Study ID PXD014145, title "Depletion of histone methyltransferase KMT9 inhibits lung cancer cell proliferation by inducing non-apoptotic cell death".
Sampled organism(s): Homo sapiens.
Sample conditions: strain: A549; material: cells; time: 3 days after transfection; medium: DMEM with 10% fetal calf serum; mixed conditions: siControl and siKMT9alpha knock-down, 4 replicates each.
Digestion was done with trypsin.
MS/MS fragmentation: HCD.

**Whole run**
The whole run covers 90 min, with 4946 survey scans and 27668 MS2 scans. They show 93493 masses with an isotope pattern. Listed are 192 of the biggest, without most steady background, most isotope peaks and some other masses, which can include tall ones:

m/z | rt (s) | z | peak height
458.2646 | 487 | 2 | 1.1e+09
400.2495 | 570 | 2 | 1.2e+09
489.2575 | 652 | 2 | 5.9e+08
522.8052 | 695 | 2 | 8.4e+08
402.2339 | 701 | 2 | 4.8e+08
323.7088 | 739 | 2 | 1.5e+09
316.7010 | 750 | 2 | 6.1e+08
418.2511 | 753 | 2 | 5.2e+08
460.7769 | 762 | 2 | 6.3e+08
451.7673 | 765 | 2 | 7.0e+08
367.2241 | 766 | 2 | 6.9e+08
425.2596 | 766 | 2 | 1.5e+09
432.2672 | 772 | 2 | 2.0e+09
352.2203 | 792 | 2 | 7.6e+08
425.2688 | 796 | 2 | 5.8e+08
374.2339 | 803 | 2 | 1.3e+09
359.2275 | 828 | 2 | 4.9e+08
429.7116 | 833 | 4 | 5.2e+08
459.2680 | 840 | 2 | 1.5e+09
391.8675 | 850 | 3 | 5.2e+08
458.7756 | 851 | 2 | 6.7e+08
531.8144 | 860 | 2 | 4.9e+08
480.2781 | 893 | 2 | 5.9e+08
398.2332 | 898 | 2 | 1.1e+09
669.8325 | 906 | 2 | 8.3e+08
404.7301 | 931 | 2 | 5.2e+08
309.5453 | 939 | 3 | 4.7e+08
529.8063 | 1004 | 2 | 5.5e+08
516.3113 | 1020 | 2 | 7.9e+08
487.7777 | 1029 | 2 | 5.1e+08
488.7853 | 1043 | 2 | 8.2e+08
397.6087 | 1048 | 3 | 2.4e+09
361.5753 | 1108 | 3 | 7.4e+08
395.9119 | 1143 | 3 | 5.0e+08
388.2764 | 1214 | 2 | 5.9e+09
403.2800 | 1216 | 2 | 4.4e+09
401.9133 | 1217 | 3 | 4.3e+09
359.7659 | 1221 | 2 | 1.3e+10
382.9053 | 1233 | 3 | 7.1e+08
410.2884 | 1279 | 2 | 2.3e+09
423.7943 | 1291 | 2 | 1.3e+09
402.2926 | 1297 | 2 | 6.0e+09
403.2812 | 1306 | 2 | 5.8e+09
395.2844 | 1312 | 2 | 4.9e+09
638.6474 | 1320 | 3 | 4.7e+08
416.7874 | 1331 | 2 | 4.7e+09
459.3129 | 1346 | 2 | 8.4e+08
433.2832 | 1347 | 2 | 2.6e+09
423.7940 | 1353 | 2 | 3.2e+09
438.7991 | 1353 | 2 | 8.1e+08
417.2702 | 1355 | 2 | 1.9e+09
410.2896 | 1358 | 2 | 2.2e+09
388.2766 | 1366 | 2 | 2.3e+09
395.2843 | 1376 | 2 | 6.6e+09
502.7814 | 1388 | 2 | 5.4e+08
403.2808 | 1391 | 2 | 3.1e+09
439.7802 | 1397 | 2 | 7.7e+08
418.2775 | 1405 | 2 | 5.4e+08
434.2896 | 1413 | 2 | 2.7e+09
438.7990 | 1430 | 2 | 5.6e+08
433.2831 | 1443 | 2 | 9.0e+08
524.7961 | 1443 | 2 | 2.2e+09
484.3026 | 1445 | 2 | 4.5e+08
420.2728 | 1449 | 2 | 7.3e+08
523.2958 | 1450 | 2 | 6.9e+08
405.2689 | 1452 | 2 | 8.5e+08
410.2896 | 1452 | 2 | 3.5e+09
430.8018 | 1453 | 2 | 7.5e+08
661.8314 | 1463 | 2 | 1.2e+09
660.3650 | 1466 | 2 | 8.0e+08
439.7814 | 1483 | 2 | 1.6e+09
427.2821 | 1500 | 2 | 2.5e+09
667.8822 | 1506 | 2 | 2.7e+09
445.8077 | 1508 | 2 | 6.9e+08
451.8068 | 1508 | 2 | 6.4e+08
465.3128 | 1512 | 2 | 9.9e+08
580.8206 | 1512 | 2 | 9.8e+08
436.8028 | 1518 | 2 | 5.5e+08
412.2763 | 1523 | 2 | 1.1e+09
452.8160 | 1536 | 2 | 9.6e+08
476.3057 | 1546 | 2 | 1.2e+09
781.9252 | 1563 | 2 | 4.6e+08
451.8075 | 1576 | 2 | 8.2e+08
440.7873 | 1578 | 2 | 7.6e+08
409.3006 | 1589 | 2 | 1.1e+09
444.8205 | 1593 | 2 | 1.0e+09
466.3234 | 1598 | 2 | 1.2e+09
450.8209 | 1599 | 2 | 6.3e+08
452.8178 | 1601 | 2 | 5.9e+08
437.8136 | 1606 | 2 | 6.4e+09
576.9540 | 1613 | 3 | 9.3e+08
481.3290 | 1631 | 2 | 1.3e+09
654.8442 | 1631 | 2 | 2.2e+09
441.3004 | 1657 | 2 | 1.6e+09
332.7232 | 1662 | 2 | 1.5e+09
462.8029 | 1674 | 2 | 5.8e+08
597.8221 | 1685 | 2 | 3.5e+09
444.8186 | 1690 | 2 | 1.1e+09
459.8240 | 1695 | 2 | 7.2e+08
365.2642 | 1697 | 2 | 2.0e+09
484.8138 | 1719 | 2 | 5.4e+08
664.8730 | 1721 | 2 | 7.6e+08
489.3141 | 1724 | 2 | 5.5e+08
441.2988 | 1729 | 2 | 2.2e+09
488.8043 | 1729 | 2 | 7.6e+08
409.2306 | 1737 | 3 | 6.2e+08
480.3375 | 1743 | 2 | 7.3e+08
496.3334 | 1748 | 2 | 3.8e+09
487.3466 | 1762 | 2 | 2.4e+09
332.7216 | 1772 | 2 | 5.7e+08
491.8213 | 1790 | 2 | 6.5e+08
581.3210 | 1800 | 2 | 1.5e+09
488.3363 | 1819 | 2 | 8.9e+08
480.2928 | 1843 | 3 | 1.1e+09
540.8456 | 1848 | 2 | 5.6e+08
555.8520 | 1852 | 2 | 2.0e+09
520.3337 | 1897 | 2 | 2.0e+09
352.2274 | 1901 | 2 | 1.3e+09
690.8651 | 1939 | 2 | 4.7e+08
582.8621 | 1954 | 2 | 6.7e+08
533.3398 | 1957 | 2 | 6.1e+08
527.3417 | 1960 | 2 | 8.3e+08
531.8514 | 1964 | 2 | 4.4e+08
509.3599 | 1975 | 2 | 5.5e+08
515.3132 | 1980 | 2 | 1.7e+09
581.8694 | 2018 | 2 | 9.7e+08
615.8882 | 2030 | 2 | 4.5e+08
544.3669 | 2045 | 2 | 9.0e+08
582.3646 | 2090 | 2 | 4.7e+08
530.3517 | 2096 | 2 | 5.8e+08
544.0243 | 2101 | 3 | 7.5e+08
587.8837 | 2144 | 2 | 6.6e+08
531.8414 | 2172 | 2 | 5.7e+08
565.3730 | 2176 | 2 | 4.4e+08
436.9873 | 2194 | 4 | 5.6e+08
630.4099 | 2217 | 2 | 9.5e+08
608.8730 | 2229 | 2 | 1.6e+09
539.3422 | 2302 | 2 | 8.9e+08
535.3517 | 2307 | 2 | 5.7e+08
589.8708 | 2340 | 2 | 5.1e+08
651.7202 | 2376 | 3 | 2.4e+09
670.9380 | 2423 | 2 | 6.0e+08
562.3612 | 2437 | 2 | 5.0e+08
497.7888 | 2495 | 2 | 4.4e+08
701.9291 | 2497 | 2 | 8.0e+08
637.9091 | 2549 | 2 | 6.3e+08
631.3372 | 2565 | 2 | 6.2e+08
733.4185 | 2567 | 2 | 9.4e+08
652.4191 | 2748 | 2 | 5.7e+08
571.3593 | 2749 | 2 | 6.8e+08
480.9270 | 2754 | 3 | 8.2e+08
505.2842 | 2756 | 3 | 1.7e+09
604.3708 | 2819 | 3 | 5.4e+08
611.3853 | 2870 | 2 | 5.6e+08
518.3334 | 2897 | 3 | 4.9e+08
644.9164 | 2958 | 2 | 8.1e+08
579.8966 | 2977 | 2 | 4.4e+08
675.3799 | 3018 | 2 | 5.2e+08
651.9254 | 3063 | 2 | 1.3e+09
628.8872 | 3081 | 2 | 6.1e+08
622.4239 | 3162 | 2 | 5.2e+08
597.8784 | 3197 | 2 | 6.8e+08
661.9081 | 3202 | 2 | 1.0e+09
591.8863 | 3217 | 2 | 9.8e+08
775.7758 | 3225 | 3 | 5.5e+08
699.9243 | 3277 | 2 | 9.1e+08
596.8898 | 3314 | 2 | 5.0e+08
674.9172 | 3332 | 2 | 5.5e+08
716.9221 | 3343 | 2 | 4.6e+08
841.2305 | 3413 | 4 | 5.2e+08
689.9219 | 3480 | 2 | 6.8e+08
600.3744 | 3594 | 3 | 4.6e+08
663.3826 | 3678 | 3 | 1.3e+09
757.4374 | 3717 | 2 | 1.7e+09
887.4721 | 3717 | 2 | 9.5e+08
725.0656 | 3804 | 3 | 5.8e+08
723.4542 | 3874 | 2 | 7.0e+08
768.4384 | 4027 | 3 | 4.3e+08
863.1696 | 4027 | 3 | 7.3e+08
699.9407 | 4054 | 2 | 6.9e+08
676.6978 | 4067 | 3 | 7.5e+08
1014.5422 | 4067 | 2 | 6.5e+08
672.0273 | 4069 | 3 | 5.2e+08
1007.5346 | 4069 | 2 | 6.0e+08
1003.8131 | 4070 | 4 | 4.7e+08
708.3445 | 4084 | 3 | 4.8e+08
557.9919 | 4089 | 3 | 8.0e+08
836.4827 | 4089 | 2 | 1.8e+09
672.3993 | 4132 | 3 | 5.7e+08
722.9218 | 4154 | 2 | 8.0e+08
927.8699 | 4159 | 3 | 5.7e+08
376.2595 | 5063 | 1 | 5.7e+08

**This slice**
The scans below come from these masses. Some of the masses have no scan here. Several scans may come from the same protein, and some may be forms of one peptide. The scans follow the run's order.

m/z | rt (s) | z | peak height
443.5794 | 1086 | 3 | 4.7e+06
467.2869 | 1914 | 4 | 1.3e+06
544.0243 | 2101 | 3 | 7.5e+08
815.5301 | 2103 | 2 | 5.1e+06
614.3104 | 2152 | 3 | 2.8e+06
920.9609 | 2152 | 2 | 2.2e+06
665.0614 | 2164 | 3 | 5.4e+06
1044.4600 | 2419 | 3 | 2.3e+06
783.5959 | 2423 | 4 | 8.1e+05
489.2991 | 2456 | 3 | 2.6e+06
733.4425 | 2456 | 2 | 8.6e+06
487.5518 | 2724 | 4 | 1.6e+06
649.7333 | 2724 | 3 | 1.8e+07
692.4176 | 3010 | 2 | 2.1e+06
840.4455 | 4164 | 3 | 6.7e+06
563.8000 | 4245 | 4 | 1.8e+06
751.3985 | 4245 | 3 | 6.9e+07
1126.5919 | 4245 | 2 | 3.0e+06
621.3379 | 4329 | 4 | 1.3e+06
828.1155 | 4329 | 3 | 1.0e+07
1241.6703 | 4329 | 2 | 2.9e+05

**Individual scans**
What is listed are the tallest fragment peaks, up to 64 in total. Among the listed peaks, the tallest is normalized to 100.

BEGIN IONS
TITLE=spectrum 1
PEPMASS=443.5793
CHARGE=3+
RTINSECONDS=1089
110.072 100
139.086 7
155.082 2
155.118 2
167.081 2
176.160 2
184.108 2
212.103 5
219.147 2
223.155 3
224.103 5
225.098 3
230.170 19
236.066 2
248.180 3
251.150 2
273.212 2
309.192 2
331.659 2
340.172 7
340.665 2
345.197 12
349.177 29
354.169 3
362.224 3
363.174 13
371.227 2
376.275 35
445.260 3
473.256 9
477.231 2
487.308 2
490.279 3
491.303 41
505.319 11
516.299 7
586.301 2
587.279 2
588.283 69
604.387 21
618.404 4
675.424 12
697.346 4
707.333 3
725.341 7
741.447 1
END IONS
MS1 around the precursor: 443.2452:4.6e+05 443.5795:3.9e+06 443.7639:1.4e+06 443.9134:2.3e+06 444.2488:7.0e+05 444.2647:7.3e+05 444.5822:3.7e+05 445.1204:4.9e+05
Putative peptide: [TMT6plex]-DQDHLDK[TMT6plex], probability 0.99
Source protein: p53 and DNA damage-regulated protein 1 (PDRG1, Q9NUG6)
Identified fragments:
* 110.072 = imm(H)
* 588.283 = b3
* 491.303 = y2
* 376.275 = y1
* 604.387 = y3
* 230.170 = cleaved tag
* 363.174 = b4²⁺
* 345.197 = b1
* 473.256 = b2
* 725.341 = b4
* 697.346 = a4
* 445.260 = a2
* 362.224 = y4-H2O²⁺
* 707.333 = b4-H2O
* 354.169 = b4-H2O²⁺
* 223.155 = int(HL-CO)
* 371.227 = y4²⁺
* 477.231 = b6²⁺
* 251.150 = int(HL)
* 741.447 = y4

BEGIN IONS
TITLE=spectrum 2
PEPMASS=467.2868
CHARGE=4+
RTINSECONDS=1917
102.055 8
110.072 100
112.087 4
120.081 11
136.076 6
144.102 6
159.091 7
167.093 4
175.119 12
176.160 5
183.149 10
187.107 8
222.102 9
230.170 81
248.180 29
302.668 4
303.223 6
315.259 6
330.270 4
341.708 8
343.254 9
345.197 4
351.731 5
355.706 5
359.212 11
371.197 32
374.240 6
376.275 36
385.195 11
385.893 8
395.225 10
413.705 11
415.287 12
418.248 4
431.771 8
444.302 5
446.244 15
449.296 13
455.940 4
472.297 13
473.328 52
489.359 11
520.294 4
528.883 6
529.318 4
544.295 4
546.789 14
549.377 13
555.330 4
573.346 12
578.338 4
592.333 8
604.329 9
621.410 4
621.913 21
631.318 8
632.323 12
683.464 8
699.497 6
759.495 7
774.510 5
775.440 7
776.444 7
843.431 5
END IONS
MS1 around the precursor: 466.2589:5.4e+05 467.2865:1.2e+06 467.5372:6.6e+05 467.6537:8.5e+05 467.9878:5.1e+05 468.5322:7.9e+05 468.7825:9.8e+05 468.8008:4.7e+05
Putative peptide: [TMT6plex]-ESWHGK[TMT6plex]PLPK[TMT6plex], probability 0.99
Source protein: Transketolase (TKT, P29401)
Identified fragments:
* 110.072 = imm(H)
* 230.170 = cleaved tag
* 473.328 = y2
* 376.275 = y1
* 446.244 = b2
* 549.377 = y6²⁺
* 632.323 = b3
* 413.705 = b5²⁺
* 359.212 = b1
* 385.195 = b4²⁺
* 395.225 = b6³⁺
* 604.329 = a3
* 683.464 = y4
* 102.055 = imm(E)
* 592.333 = b6²⁺
* 159.091 = imm(W)
* 418.248 = a2

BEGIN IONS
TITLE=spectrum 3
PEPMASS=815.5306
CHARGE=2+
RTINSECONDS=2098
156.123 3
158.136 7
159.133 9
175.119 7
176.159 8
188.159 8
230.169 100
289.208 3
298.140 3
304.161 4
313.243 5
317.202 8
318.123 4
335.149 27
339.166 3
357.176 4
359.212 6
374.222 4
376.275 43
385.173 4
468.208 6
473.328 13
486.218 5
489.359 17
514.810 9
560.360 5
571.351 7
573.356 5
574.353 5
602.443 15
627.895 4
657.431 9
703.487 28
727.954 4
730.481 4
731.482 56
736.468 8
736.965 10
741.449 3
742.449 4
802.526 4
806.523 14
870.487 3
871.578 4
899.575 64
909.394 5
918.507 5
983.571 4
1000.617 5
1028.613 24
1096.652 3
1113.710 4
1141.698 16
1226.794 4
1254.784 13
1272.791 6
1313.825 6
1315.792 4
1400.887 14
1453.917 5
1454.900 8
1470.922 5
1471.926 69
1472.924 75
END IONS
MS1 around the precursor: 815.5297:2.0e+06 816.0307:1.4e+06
Putative peptide: [TMT6plex]-SGK[TMT6plex]PAELLK[TMT6plex], probability 0.99
Source protein: Transketolase (TKT, P29401)
Identified fragments:
* 230.169 = cleaved tag
* 899.575 = b5
* 731.482 = b3
* 376.275 = y1
* 703.487 = a3
* 1028.613 = b6
* 489.359 = y2
* 1141.698 = b7
* 602.443 = y3
* 806.523 = parent-H2O²⁺
* 1254.784 = b8
* 657.431 = y8²⁺
* 514.810 = b6²⁺
* 317.202 = b1
* 571.351 = b7²⁺
* 1000.617 = a6
* 374.222 = b2
* 1113.710 = a7
* 1226.794 = a8
* 871.578 = a5
* 802.526 = y5
* 627.895 = b8²⁺
* 298.140 = int(PAE)
* 289.208 = a1

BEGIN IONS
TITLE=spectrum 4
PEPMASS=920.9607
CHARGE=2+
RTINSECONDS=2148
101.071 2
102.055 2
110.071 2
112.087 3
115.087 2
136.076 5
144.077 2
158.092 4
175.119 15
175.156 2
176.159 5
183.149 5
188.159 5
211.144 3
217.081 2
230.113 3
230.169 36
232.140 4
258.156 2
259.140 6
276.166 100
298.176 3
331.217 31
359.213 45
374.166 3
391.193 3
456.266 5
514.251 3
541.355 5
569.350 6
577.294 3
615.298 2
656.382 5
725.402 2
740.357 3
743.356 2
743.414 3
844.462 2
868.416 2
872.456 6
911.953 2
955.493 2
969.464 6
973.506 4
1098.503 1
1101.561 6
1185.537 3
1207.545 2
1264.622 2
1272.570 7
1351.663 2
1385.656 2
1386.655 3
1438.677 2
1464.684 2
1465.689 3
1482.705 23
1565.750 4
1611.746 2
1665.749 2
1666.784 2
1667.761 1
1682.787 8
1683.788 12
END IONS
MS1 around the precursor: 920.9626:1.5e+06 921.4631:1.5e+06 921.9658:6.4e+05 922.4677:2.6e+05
Putative peptide: [TMT6plex]-EPLSSETQYSVDTR, probability 0.99
Source protein: Putative PIP5K1A and PSMD4-like protein (PIPSL, A2A3N6) (or a close relative)
Identified fragments:
* 276.166 = y2
* 359.213 = b1
* 230.169 = cleaved tag
* 331.217 = a1
* 1482.705 = y13
* 175.119 = y1
* 1272.570 = y11
* 569.350 = b3
* 969.464 = y8
* 1101.561 = b8
* 872.456 = b6
* 259.140 = y2-NH3
* 656.382 = b4
* 456.266 = b2
* 183.149 = int(PL-CO)
* 136.076 = imm(Y)
* 541.355 = a3
* 158.092 = y1-NH3
* 1565.750 = b12
* 973.506 = b7
* 743.414 = b5
* 112.087 = imm(R-NH3)
* 577.294 = y5
* 740.357 = y6
* 374.166 = y3-NH3
* 1185.537 = y10
* 211.144 = int(PL)
* 230.113 = int(TQ)
* 1465.689 = y13-NH3
* 514.251 = int(PLSSE)
* 391.193 = y3
* 298.176 = int(PLS)
* 1386.655 = y12 iso1
* 1385.656 = y12
* 1264.622 = b9
* 844.462 = a6
* 1464.684 = y13-H2O
* 217.081 = int(SE)
* 911.953 = parent-H2O²⁺
* 102.055 = imm(E)
* 868.416 = y7
* 258.156 = y2-H2O
* 725.402 = b5-H2O
* 101.071 = imm(Q)
* 615.298 = int(PLSSET)
* 955.493 = b7-H2O
* 1351.663 = b10
* 1098.503 = y9

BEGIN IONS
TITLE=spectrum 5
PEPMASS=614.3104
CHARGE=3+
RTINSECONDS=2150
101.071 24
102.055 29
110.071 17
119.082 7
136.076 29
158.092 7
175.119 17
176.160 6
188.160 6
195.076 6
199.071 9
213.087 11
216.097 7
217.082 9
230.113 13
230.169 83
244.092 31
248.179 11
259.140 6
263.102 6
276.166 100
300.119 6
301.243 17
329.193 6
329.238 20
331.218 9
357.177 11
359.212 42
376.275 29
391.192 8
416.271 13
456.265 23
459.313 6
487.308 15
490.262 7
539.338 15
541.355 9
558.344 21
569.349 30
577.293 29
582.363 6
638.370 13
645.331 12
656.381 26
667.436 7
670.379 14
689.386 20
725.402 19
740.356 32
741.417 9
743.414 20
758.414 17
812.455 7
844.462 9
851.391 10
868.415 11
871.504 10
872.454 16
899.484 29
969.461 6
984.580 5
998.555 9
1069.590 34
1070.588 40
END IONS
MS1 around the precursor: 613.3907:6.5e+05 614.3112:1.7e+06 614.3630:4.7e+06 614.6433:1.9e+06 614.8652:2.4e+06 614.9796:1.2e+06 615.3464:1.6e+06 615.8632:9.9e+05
Same neutral mass as scan 4, at another charge and at about the same time. Recurring here: scan 4's b6, y1, y2, y3, y5, y6, y7 and y8.
Putative peptide: [TMT6plex]-EPLSSETQYSVDTR, probability 0.99
Source protein: Putative PIP5K1A and PSMD4-like protein (PIPSL, A2A3N6) (or a close relative)
Identified fragments:
* 276.166 = y2
* 230.169 = cleaved tag
* 359.212 = b1
* 740.356 = y6
* 569.349 = b3
* 136.076 = imm(Y)
* 577.293 = y5
* 102.055 = imm(E)
* 656.381 = b4
* 101.071 = imm(Q)
* 456.265 = b2
* 743.414 = b5
* 725.402 = b5-H2O
* 175.119 = y1
* 872.454 = b6
* 230.113 = int(TQ)
* 638.370 = b4-H2O
* 868.415 = y7
* 851.391 = y7-NH3
* 541.355 = a3
* 844.462 = a6
* 217.082 = int(SE)
* 331.218 = a1
* 199.071 = int(SE-H2O)
* 391.192 = y3
* 158.092 = y1-NH3
* 490.262 = y4
* 259.140 = y2-NH3
* 969.461 = y8
Probable co-eluting peptide: [TMT6plex]-VSAAMYK[TMT6plex], charge 2, m/z 614.36; its peaks: y1 376.275, b2 416.271, b3 487.308, y2 539.338, b4 558.344, y3 670.379, b5 689.386, y4 741.417, y5 812.455, y6 899.484

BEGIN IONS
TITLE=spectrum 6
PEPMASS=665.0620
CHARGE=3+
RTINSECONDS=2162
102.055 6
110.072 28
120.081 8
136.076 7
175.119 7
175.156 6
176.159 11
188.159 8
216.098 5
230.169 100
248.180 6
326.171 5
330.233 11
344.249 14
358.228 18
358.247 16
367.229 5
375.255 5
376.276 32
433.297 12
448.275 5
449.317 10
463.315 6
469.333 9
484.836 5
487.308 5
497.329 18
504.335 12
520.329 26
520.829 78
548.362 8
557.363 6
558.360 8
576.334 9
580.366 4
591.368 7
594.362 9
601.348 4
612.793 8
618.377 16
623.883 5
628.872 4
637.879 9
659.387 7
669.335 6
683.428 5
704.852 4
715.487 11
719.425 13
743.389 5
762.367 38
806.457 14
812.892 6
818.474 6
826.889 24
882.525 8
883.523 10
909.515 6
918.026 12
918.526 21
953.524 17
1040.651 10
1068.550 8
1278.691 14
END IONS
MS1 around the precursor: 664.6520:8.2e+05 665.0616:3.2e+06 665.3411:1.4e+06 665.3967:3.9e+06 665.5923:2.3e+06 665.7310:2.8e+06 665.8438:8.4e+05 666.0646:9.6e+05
Putative peptide: [TMT6plex]-QK[TMT6plex]PLDFSTNQK[TMT6plex], probability 0.99
Source protein: WD repeat and HMG-box DNA-binding protein 1 (WDHD1, O75717)
Identified fragments:
* 230.169 = cleaved tag
* 520.829 = b5²⁺
* 376.276 = y1
* 358.228 = b1
* 953.524 = y6
* 358.247 = b2²⁺
* 618.377 = y3
* 1278.691 = y9
* 806.457 = y5
* 719.425 = y4
* 504.335 = y2
* 330.233 = a1
* 715.487 = b2
* 1040.651 = b5
* 637.879 = b7²⁺
* 594.362 = b6²⁺
* 120.081 = imm(F)
* 1068.550 = y7
* 659.387 = parent-NH3³⁺
* 463.315 = b4²⁺
* 818.474 = y10²⁺
* 326.171 = int(PLD)
* 487.308 = y2-NH3
* 683.428 = int(K[TMT6plex]PLD)
* 628.872 = b7-H2O²⁺
* 601.348 = y3-NH3

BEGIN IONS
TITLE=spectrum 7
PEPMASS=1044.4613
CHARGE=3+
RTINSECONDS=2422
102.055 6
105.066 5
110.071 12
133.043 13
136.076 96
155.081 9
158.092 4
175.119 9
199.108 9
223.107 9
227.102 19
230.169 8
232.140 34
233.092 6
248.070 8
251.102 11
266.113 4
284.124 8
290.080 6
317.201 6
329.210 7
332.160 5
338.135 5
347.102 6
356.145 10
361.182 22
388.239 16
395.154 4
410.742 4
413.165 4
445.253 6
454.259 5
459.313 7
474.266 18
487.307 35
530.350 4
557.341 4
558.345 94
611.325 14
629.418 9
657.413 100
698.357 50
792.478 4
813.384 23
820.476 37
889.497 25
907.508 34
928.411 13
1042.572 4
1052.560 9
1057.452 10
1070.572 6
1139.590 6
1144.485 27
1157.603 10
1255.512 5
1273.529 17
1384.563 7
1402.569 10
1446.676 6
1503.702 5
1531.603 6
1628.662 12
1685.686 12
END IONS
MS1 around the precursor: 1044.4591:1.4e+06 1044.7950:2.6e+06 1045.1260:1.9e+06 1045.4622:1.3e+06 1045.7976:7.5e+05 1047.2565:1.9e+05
Putative peptide: [TMT6plex]-SAVAVYSYSC[Carbamidomethyl]EGPEEESEDDSHLEGR, probability 0.99
Source protein: Alpha-ketoglutarate-dependent dioxygenase FTO (FTO, Q9C0B1)
Identified fragments:
* 657.413 = b5
* 136.076 = imm(Y)
* 558.345 = b4
* 698.357 = y6
* 820.476 = b6
* 487.307 = b3
* 907.508 = b7
* 232.140 = y2
* 1144.485 = y10
* 889.497 = b7-H2O
* 813.384 = y7
* 361.182 = y3
* 227.102 = int(PE)
* 474.266 = y4
* 1273.529 = y11
* 388.239 = b2
* 611.325 = y5
* 928.411 = y8
* 133.043 = imm(C(cam))
* 1685.686 = y15
* 110.071 = imm(H)
* 1628.662 = y14
* 251.102 = int(YS)
* 1157.603 = b9
* 1402.569 = y12
* 356.145 = int(PEE)
* 1057.452 = y9
* 629.418 = a5
* 155.081 = int(GP)
* 1052.560 = b8-H2O
* 175.119 = y1
* 223.107 = int(YS-CO)
* 199.108 = int(PE-CO)
* 230.169 = cleaved tag
* 284.124 = int(EGP)
* 248.070 = int(SC[Carbamidomethyl])
* 459.313 = a3
* 1384.563 = y12-H2O
* 347.102 = int(C[Carbamidomethyl]EG)
* 233.092 = int(YS-H2O)
* 102.055 = imm(E)
* 317.201 = b1
* 1070.572 = b8
* 290.080 = int(C[Carbamidomethyl]E)
* 1531.603 = y13
* 1139.590 = b9-H2O
* 1446.676 = b11
* 1503.702 = b12
* 1255.512 = y11-H2O
* 338.135 = int(SYS)
* 266.113 = int(EGP-H2O)
* 792.478 = a6
* 158.092 = y1-NH3
* 413.165 = int(EGPE)
* 530.350 = a4
* 1042.572 = a8

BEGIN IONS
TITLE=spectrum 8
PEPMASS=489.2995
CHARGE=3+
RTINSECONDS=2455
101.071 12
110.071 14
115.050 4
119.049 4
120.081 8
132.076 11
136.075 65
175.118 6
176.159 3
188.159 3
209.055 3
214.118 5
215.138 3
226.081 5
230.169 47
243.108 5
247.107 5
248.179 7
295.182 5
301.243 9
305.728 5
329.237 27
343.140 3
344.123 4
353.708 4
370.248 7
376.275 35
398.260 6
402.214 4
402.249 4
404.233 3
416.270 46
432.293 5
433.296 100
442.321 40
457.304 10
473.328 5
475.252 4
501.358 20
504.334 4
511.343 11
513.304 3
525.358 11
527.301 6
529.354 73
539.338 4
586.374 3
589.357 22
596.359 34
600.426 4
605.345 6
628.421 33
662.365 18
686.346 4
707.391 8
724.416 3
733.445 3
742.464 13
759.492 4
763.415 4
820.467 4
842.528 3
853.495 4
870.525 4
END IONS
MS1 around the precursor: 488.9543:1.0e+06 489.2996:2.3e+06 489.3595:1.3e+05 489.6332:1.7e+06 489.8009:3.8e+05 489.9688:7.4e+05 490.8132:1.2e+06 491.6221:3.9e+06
Putative peptide: [TMT6plex]-VSIVNQYGK[TMT6plex], probability 0.99
Source protein: RNA exonuclease 4 (REXO4, Q9GZR2)
Identified fragments:
* 433.296 = y2
* 529.354 = b3
* 136.075 = imm(Y)
* 230.169 = cleaved tag
* 416.270 = b2
* 376.275 = y1
* 596.359 = y3
* 628.421 = b4
* 329.237 = b1
* 501.358 = a3
* 742.464 = b5
* 101.071 = imm(Q)
* 511.343 = b3-H2O
* 301.243 = a1
* 707.391 = y4-NH3
* 398.260 = b2-H2O
* 214.118 = int(VN)
* 243.108 = int(NQ)
* 853.495 = b6-NH3
* 870.525 = b6
* 600.426 = a4
* 733.445 = parent²⁺
* 724.416 = y4
* 842.528 = a6

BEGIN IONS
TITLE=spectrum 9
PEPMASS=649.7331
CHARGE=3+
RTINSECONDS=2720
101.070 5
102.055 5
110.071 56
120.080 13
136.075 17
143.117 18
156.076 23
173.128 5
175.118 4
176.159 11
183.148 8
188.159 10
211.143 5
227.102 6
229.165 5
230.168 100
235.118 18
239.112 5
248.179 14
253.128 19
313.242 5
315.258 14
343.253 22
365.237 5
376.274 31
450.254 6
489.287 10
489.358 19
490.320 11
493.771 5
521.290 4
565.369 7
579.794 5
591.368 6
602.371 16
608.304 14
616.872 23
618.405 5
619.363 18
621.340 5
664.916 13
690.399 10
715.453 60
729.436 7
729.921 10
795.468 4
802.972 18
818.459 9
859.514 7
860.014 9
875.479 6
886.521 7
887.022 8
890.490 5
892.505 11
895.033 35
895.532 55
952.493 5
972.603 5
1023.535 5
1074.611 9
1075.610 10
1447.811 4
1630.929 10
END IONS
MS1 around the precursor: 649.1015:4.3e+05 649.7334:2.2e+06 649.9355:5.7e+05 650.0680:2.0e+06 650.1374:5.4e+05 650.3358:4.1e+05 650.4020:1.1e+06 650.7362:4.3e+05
Putative peptide: [TMT6plex]-LFEAQGK[TMT6plex]PELK[TMT6plex], probability 0.99
Source protein: p53 and DNA damage-regulated protein 1 (PDRG1, Q9NUG6)
Identified fragments:
* 230.168 = cleaved tag
* 715.453 = y4
* 376.274 = y1
* 616.872 = b7²⁺
* 343.253 = b1
* 489.358 = y2
* 619.363 = b3
* 802.972 = y10²⁺
* 315.258 = a1
* 664.916 = y8²⁺
* 120.080 = imm(F)
* 490.320 = b2
* 690.399 = b4
* 729.921 = b9²⁺
* 818.459 = b5
* 729.436 = y9²⁺
* 565.369 = y6²⁺
* 591.368 = a3
* 875.479 = b6
* 101.070 = imm(Q)
* 618.405 = y3
* 102.055 = imm(E)

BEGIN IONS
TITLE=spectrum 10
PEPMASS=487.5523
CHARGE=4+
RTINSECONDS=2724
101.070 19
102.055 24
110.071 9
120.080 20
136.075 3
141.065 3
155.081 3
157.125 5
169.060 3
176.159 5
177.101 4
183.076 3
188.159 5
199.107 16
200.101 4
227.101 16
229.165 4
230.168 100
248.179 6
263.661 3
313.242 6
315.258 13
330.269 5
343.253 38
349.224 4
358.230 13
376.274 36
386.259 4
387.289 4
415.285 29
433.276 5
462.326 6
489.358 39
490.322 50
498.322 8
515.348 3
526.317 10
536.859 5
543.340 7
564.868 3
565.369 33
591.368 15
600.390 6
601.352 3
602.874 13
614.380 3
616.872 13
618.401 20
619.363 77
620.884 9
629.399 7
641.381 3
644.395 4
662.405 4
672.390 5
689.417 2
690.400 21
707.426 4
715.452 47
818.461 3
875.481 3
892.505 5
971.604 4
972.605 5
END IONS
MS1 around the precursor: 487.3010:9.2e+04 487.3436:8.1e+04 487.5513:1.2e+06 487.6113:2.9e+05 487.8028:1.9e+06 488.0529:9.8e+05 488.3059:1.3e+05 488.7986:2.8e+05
The same neutral mass as scan 9, at another charge and at about the same time. The peaks in common include that scan's b5, b6, b7²⁺, y1, y2, y3, y4 and y6²⁺.
Putative peptide: [TMT6plex]-LFEAQGK[TMT6plex]PELK[TMT6plex], probability 0.99
Source protein: p53 and DNA damage-regulated protein 1 (PDRG1, Q9NUG6)
Identified fragments:
* 230.168 = cleaved tag
* 619.363 = b3
* 490.322 = b2
* 715.452 = y4
* 489.358 = y2
* 343.253 = b1
* 376.274 = y1
* 565.369 = y6²⁺
* 415.285 = int(GK[TMT6plex])
* 102.055 = imm(E)
* 690.400 = b4
* 618.401 = y3
* 120.080 = imm(F)
* 101.070 = imm(Q)
* 199.107 = int(PE-CO)
* 227.101 = int(PE)
* 591.368 = a3
* 358.230 = y4²⁺
* 616.872 = b7²⁺
* 315.258 = a1
* 620.884 = y7-NH3²⁺
* 629.399 = y7²⁺
* 543.340 = int(QGK[TMT6plex])
* 462.326 = a2
* 600.390 = y3-H2O
* 536.859 = y5²⁺
* 672.390 = b4-H2O
* 200.101 = int(AQ)
* 662.405 = a4
* 349.224 = y4-H2O²⁺
* 387.289 = int(GK[TMT6plex]-CO)
* 641.381 = int(GK[TMT6plex]PE)
* 601.352 = b3-H2O
* 818.461 = b5
* 614.380 = int(AQGK[TMT6plex])
* 875.481 = b6

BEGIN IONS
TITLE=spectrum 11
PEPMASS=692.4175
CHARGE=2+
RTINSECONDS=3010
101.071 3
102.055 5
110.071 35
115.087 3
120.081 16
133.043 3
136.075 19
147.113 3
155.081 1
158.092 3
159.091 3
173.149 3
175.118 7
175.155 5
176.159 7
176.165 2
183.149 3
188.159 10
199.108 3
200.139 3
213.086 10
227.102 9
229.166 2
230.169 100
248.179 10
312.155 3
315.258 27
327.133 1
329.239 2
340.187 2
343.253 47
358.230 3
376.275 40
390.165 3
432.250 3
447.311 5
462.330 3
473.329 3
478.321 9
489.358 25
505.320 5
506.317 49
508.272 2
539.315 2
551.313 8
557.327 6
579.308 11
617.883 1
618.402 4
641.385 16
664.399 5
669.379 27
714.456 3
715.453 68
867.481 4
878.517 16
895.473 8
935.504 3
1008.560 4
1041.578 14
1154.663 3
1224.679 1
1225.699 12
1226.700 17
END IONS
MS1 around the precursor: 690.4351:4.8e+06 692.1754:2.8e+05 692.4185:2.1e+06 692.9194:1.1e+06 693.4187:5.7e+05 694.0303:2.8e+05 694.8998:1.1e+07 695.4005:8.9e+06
Putative peptide: [TMT6plex]-LYYPEIK[TMT6plex], probability 0.99
Source protein: Nuclear factor NF-kappa-B p105 subunit (NFKB1, P19838)
Identified fragments:
* 230.169 = cleaved tag
* 715.453 = y4
* 506.317 = b2
* 343.253 = b1
* 376.275 = y1
* 315.258 = a1
* 669.379 = b3
* 489.358 = y2
* 136.075 = imm(Y)
* 641.385 = a3
* 878.517 = y5
* 1041.578 = y6
* 227.102 = int(PE)
* 478.321 = a2
* 895.473 = b5
* 102.055 = imm(E)
* 618.402 = y3
* 867.481 = a5
* 1008.560 = b6
* 199.108 = int(PE-CO)
* 358.230 = y4²⁺
* 390.165 = int(YPE)
* 340.187 = int(PEI)
* 327.133 = int(YY)

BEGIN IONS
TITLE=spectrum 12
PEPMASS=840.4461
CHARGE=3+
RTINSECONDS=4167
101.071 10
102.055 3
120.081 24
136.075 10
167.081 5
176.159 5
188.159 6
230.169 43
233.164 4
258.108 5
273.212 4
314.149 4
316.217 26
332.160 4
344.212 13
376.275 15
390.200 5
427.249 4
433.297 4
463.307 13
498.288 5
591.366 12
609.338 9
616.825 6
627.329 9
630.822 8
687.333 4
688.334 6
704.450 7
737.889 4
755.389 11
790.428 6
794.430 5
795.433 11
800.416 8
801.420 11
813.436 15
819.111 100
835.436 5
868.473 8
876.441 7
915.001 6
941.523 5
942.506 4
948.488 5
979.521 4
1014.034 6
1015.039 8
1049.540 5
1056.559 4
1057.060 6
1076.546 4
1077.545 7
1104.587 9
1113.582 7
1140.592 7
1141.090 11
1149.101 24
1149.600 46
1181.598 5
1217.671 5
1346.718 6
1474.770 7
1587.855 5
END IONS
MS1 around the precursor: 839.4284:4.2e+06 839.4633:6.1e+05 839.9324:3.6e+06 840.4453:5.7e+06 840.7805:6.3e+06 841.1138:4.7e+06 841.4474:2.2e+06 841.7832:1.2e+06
Putative peptide: no reliable match

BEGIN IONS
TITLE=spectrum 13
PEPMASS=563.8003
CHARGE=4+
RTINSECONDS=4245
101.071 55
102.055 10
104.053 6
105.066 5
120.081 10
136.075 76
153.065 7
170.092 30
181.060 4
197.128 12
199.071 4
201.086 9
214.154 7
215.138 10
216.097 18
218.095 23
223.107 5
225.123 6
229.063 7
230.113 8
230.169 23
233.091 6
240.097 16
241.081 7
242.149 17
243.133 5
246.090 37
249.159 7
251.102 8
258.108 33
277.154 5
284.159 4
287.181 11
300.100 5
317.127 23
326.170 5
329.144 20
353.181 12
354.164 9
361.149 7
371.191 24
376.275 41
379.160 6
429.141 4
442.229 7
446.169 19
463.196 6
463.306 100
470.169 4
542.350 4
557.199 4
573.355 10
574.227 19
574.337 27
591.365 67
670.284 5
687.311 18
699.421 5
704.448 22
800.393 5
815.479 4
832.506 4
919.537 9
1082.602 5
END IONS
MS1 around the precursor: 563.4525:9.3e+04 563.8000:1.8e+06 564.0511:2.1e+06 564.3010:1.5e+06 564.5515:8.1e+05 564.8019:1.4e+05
Putative peptide: NMAEQIIQEIYSQIQSK[TMT6plex], probability 0.99
Source protein: Transketolase (TKT, P29401)
Identified fragments:
* 463.306 = y2
* 136.075 = imm(Y)
* 591.365 = y3
* 101.071 = imm(Q)
* 376.275 = y1
* 246.090 = b2
* 258.108 = int(EQ)
* 574.337 = y3-NH3
* 371.191 = int(EQI)
* 317.127 = b3
* 218.095 = a2
* 230.169 = cleaved tag
* 704.448 = y4
* 329.144 = int(AEQ)
* 446.169 = b4
* 574.227 = b5
* 687.311 = b6
* 216.097 = int(SQ)
* 242.149 = int(QI)
* 240.097 = int(EQ-H2O)
* 353.181 = int(EQI-H2O)
* 287.181 = y3-H2O²⁺
* 215.138 = int(EI-CO)
* 573.355 = y3-H2O
* 102.055 = imm(E)
* 919.537 = y6
* 201.086 = int(AE)
* 230.113 = int(EQ-CO)
* 251.102 = int(YS)
* 249.159 = int(IY-CO)
* 442.229 = int(AEQI)
* 214.154 = int(QI-CO)
* 361.149 = int(YSQ-H2O)
* 229.063 = b2-NH3
* 104.053 = imm(M)
* 379.160 = int(YSQ)
* 225.123 = int(EI-H2O)
* 233.091 = int(YS-H2O)
* 243.133 = int(EI)
* 670.284 = b6-NH3
* 1082.602 = y7
* 223.107 = int(YS-CO)
* 300.100 = b3-NH3
* 800.393 = b7
* 277.154 = int(IY)
* 557.199 = b5-NH3
* 832.506 = y5
* 429.141 = b4-NH3
* 815.479 = y5-NH3

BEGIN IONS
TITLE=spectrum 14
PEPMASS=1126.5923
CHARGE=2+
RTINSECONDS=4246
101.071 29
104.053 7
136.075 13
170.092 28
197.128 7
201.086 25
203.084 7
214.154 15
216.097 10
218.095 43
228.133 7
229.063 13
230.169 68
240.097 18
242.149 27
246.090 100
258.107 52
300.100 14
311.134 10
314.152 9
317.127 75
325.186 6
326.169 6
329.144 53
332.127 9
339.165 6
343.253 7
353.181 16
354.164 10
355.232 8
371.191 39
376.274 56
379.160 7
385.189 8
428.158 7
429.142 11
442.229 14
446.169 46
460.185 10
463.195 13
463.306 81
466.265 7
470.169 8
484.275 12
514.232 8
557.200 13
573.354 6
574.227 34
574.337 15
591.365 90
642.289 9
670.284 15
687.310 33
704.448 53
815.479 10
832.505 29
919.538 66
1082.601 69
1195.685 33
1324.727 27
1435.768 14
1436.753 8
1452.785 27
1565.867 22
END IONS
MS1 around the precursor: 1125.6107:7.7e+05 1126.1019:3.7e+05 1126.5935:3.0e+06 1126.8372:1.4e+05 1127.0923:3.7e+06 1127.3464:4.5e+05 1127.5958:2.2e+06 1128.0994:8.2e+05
Same neutral mass as scan 13, at another charge and at about the same time. Recurring here: scan 13's b6, y1, y2, y3, y4, y5, y6 and y7.
Putative peptide: NMAEQIIQEIYSQIQSK[TMT6plex], probability 0.99
Source protein: Transketolase (TKT, P29401)
Identified fragments:
* 246.090 = b2
* 591.365 = y3
* 463.306 = y2
* 317.127 = b3
* 1082.601 = y7
* 230.169 = cleaved tag
* 919.538 = y6
* 376.274 = y1
* 329.144 = int(AEQ)
* 704.448 = y4
* 258.107 = int(EQ)
* 446.169 = b4
* 218.095 = a2
* 371.191 = int(EQI)
* 574.227 = b5
* 1195.685 = y8
* 687.310 = b6
* 101.071 = imm(Q)
* 832.505 = y5
* 1452.785 = y10
* 242.149 = int(QI)
* 1324.727 = y9
* 201.086 = int(AE)
* 1565.867 = y11
* 240.097 = int(EQ-H2O)
* 353.181 = int(EQI-H2O)
* 574.337 = y3-NH3
* 214.154 = int(QI-CO)
* 670.284 = b6-NH3
* 300.100 = b3-NH3
* 442.229 = int(AEQI)
* 1435.768 = y10-NH3
* 557.200 = b5-NH3
* 229.063 = b2-NH3
* 136.075 = imm(Y)
* 484.275 = int(EQII)
* 429.142 = b4-NH3
* 311.134 = int(AEQ-H2O)
* 815.479 = y5-NH3
* 216.097 = int(SQ)
* 460.185 = int(MAEQ)
* 332.127 = int(MAE)
* 355.232 = int(QII)
* 104.053 = imm(M)
* 379.160 = int(YSQ)
* 203.084 = int(MA)
* 428.158 = b4-H2O
* 573.354 = y3-H2O

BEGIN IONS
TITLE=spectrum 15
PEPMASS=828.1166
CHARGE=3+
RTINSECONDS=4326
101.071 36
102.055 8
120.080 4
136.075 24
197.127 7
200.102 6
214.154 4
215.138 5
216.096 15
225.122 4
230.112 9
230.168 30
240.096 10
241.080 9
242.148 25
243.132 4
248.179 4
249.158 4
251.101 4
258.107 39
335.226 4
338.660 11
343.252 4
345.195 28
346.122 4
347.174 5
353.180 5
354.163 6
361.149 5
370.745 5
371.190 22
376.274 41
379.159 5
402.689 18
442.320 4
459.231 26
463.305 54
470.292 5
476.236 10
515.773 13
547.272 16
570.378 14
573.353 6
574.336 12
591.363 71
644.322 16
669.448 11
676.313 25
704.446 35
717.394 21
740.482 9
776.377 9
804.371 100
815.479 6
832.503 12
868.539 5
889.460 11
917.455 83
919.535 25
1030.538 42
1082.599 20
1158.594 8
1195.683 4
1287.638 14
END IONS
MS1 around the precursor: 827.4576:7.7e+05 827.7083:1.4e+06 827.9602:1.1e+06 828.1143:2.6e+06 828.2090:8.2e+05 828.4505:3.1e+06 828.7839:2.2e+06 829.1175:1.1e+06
Relative to scan 13, the neutral mass is about 230.16 Da heavier. Shared peaks include scan 13's y1, y2, y3, y4, y5, y6 and y7. Shifted by that mass: scan 13's b2 to 476.236, b3 to 547.272, b4 to 676.313, b5 to 804.371, b6 to 917.455.
Putative peptide: [TMT6plex]-N[Deamidated]MAEQIIQEIYSQIQSK[TMT6plex], probability 0.99
Source protein: Transketolase (TKT, P29401)
Identified fragments:
* 804.371 = b5
* 917.455 = b6
* 591.363 = y3
* 463.305 = y2
* 1030.538 = b7
* 376.274 = y1
* 258.107 = int(EQ)
* 101.071 = imm(Q)
* 704.446 = y4
* 230.168 = cleaved tag
* 345.195 = b1
* 676.313 = b4
* 919.535 = y6
* 242.148 = int(QI)
* 136.075 = imm(Y)
* 371.190 = int(EQI)
* 1082.599 = y7
* 547.272 = b3
* 216.096 = int(SQ)
* 1287.638 = b9
* 574.336 = y3-NH3
* 832.503 = y5
* 889.460 = a6
* 476.236 = b2
* 240.096 = int(EQ-H2O)
* 230.112 = int(EQ-CO)
* 776.377 = a5
* 1158.594 = b8
* 102.055 = imm(E)
* 573.353 = y3-H2O
* 815.479 = y5-NH3
* 379.159 = int(YSQ)
* 215.138 = int(EI-CO)
* 361.149 = int(YSQ-H2O)
* 353.180 = int(EQI-H2O)
* 214.154 = int(QI-CO)
* 251.101 = int(YS)
* 1195.683 = y8
* 225.122 = int(EI-H2O)
* 243.132 = int(EI)

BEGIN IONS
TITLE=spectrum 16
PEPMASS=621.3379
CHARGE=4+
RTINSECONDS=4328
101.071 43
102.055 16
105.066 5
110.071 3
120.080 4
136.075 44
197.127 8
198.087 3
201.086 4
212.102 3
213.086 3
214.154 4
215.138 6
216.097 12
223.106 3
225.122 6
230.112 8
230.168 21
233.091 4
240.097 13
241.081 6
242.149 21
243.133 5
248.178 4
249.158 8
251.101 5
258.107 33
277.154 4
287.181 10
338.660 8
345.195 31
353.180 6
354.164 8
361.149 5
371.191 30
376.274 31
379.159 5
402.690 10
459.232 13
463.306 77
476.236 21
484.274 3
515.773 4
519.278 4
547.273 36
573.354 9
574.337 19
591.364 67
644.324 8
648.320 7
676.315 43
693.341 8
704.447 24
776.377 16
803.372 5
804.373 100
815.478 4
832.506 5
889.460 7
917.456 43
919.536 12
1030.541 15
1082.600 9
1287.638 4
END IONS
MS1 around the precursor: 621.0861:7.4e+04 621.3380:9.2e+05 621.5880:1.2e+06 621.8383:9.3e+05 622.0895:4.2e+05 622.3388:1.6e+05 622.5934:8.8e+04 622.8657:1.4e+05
The same neutral mass as scan 15, at another charge and at about the same time. The peaks in common include scan 15's b9, y1, y2, y3, y4, y5, y6 and y7.
Putative peptide: [TMT6plex]-N[Deamidated]MAEQIIQEIYSQIQSK[TMT6plex], probability 0.99
Source protein: Transketolase (TKT, P29401)
Identified fragments:
* 804.373 = b5
* 463.306 = y2
* 591.364 = y3
* 136.075 = imm(Y)
* 676.315 = b4
* 917.456 = b6
* 101.071 = imm(Q)
* 547.273 = b3
* 258.107 = int(EQ)
* 376.274 = y1
* 345.195 = b1
* 371.191 = int(EQI)
* 704.447 = y4
* 230.168 = cleaved tag
* 476.236 = b2
* 242.149 = int(QI)
* 574.337 = y3-NH3
* 102.055 = imm(E)
* 776.377 = a5
* 1030.541 = b7
* 240.097 = int(EQ-H2O)
* 216.097 = int(SQ)
* 919.536 = y6
* 287.181 = y3-H2O²⁺
* 573.354 = y3-H2O
* 1082.600 = y7
* 230.112 = int(EQ-CO)
* 249.158 = int(IY-CO)
* 889.460 = a6
* 648.320 = a4
* 353.180 = int(EQI-H2O)
* 215.138 = int(EI-CO)
* 225.122 = int(EI-H2O)
* 243.133 = int(EI)
* 832.506 = y5
* 379.159 = int(YSQ)
* 361.149 = int(YSQ-H2O)
* 251.101 = int(YS)
* 1287.638 = b9
* 277.154 = int(IY)
* 201.086 = int(AE)
* 233.091 = int(YS-H2O)
* 214.154 = int(QI-CO)
* 815.478 = y5-NH3
* 519.278 = a3
* 223.106 = int(YS-CO)
* 484.274 = int(EQII)
* 198.087 = int(SQ-H2O)

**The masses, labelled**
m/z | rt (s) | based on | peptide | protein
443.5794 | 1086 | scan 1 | [TMT6plex]-DQDHLDK[TMT6plex] | PDRG1
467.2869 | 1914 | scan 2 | [TMT6plex]-ESWHGK[TMT6plex]PLPK[TMT6plex] | TKT
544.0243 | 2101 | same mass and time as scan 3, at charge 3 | [TMT6plex]-SGK[TMT6plex]PAELLK[TMT6plex] | TKT
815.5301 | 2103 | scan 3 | [TMT6plex]-SGK[TMT6plex]PAELLK[TMT6plex] | TKT
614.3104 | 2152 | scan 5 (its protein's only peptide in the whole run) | [TMT6plex]-EPLSSETQYSVDTR | PIPSL (or a close relative) (rests on one peptide)
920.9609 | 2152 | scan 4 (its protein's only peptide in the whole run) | [TMT6plex]-EPLSSETQYSVDTR | PIPSL (or a close relative) (rests on one peptide)
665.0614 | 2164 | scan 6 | [TMT6plex]-QK[TMT6plex]PLDFSTNQK[TMT6plex] | WDHD1
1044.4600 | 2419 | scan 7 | [TMT6plex]-SAVAVYSYSC[Carbamidomethyl]EGPEEESEDDSHLEGR | FTO
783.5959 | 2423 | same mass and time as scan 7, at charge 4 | [TMT6plex]-SAVAVYSYSC[Carbamidomethyl]EGPEEESEDDSHLEGR | FTO
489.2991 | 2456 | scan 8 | [TMT6plex]-VSIVNQYGK[TMT6plex] | REXO4
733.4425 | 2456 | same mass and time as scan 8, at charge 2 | [TMT6plex]-VSIVNQYGK[TMT6plex] | REXO4
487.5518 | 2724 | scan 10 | [TMT6plex]-LFEAQGK[TMT6plex]PELK[TMT6plex] | PDRG1
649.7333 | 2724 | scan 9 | [TMT6plex]-LFEAQGK[TMT6plex]PELK[TMT6plex] | PDRG1
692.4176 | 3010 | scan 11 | [TMT6plex]-LYYPEIK[TMT6plex] | NFKB1
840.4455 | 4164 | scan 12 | unknown | -
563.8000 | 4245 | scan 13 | NMAEQIIQEIYSQIQSK[TMT6plex] | TKT
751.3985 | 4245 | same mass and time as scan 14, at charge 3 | NMAEQIIQEIYSQIQSK[TMT6plex] | TKT
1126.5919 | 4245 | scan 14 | NMAEQIIQEIYSQIQSK[TMT6plex] | TKT
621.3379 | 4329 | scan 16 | [TMT6plex]-N[Deamidated]MAEQIIQEIYSQIQSK[TMT6plex] | TKT
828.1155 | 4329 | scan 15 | [TMT6plex]-N[Deamidated]MAEQIIQEIYSQIQSK[TMT6plex] | TKT
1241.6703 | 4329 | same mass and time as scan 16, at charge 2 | [TMT6plex]-N[Deamidated]MAEQIIQEIYSQIQSK[TMT6plex] | TKT

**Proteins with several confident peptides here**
- Scans 1, 9 and 10: 2 peptides of p53 and DNA damage-regulated protein 1 (PDRG1, Q9NUG6). These scans cover residues 80-86 and 102-112 of its 133 residues.
- Scans 2, 3, 13, 14, 15 and 16: 3 peptides of Transketolase (TKT, P29401). These scans cover residues 255-281 and 595-603 of its 623 residues.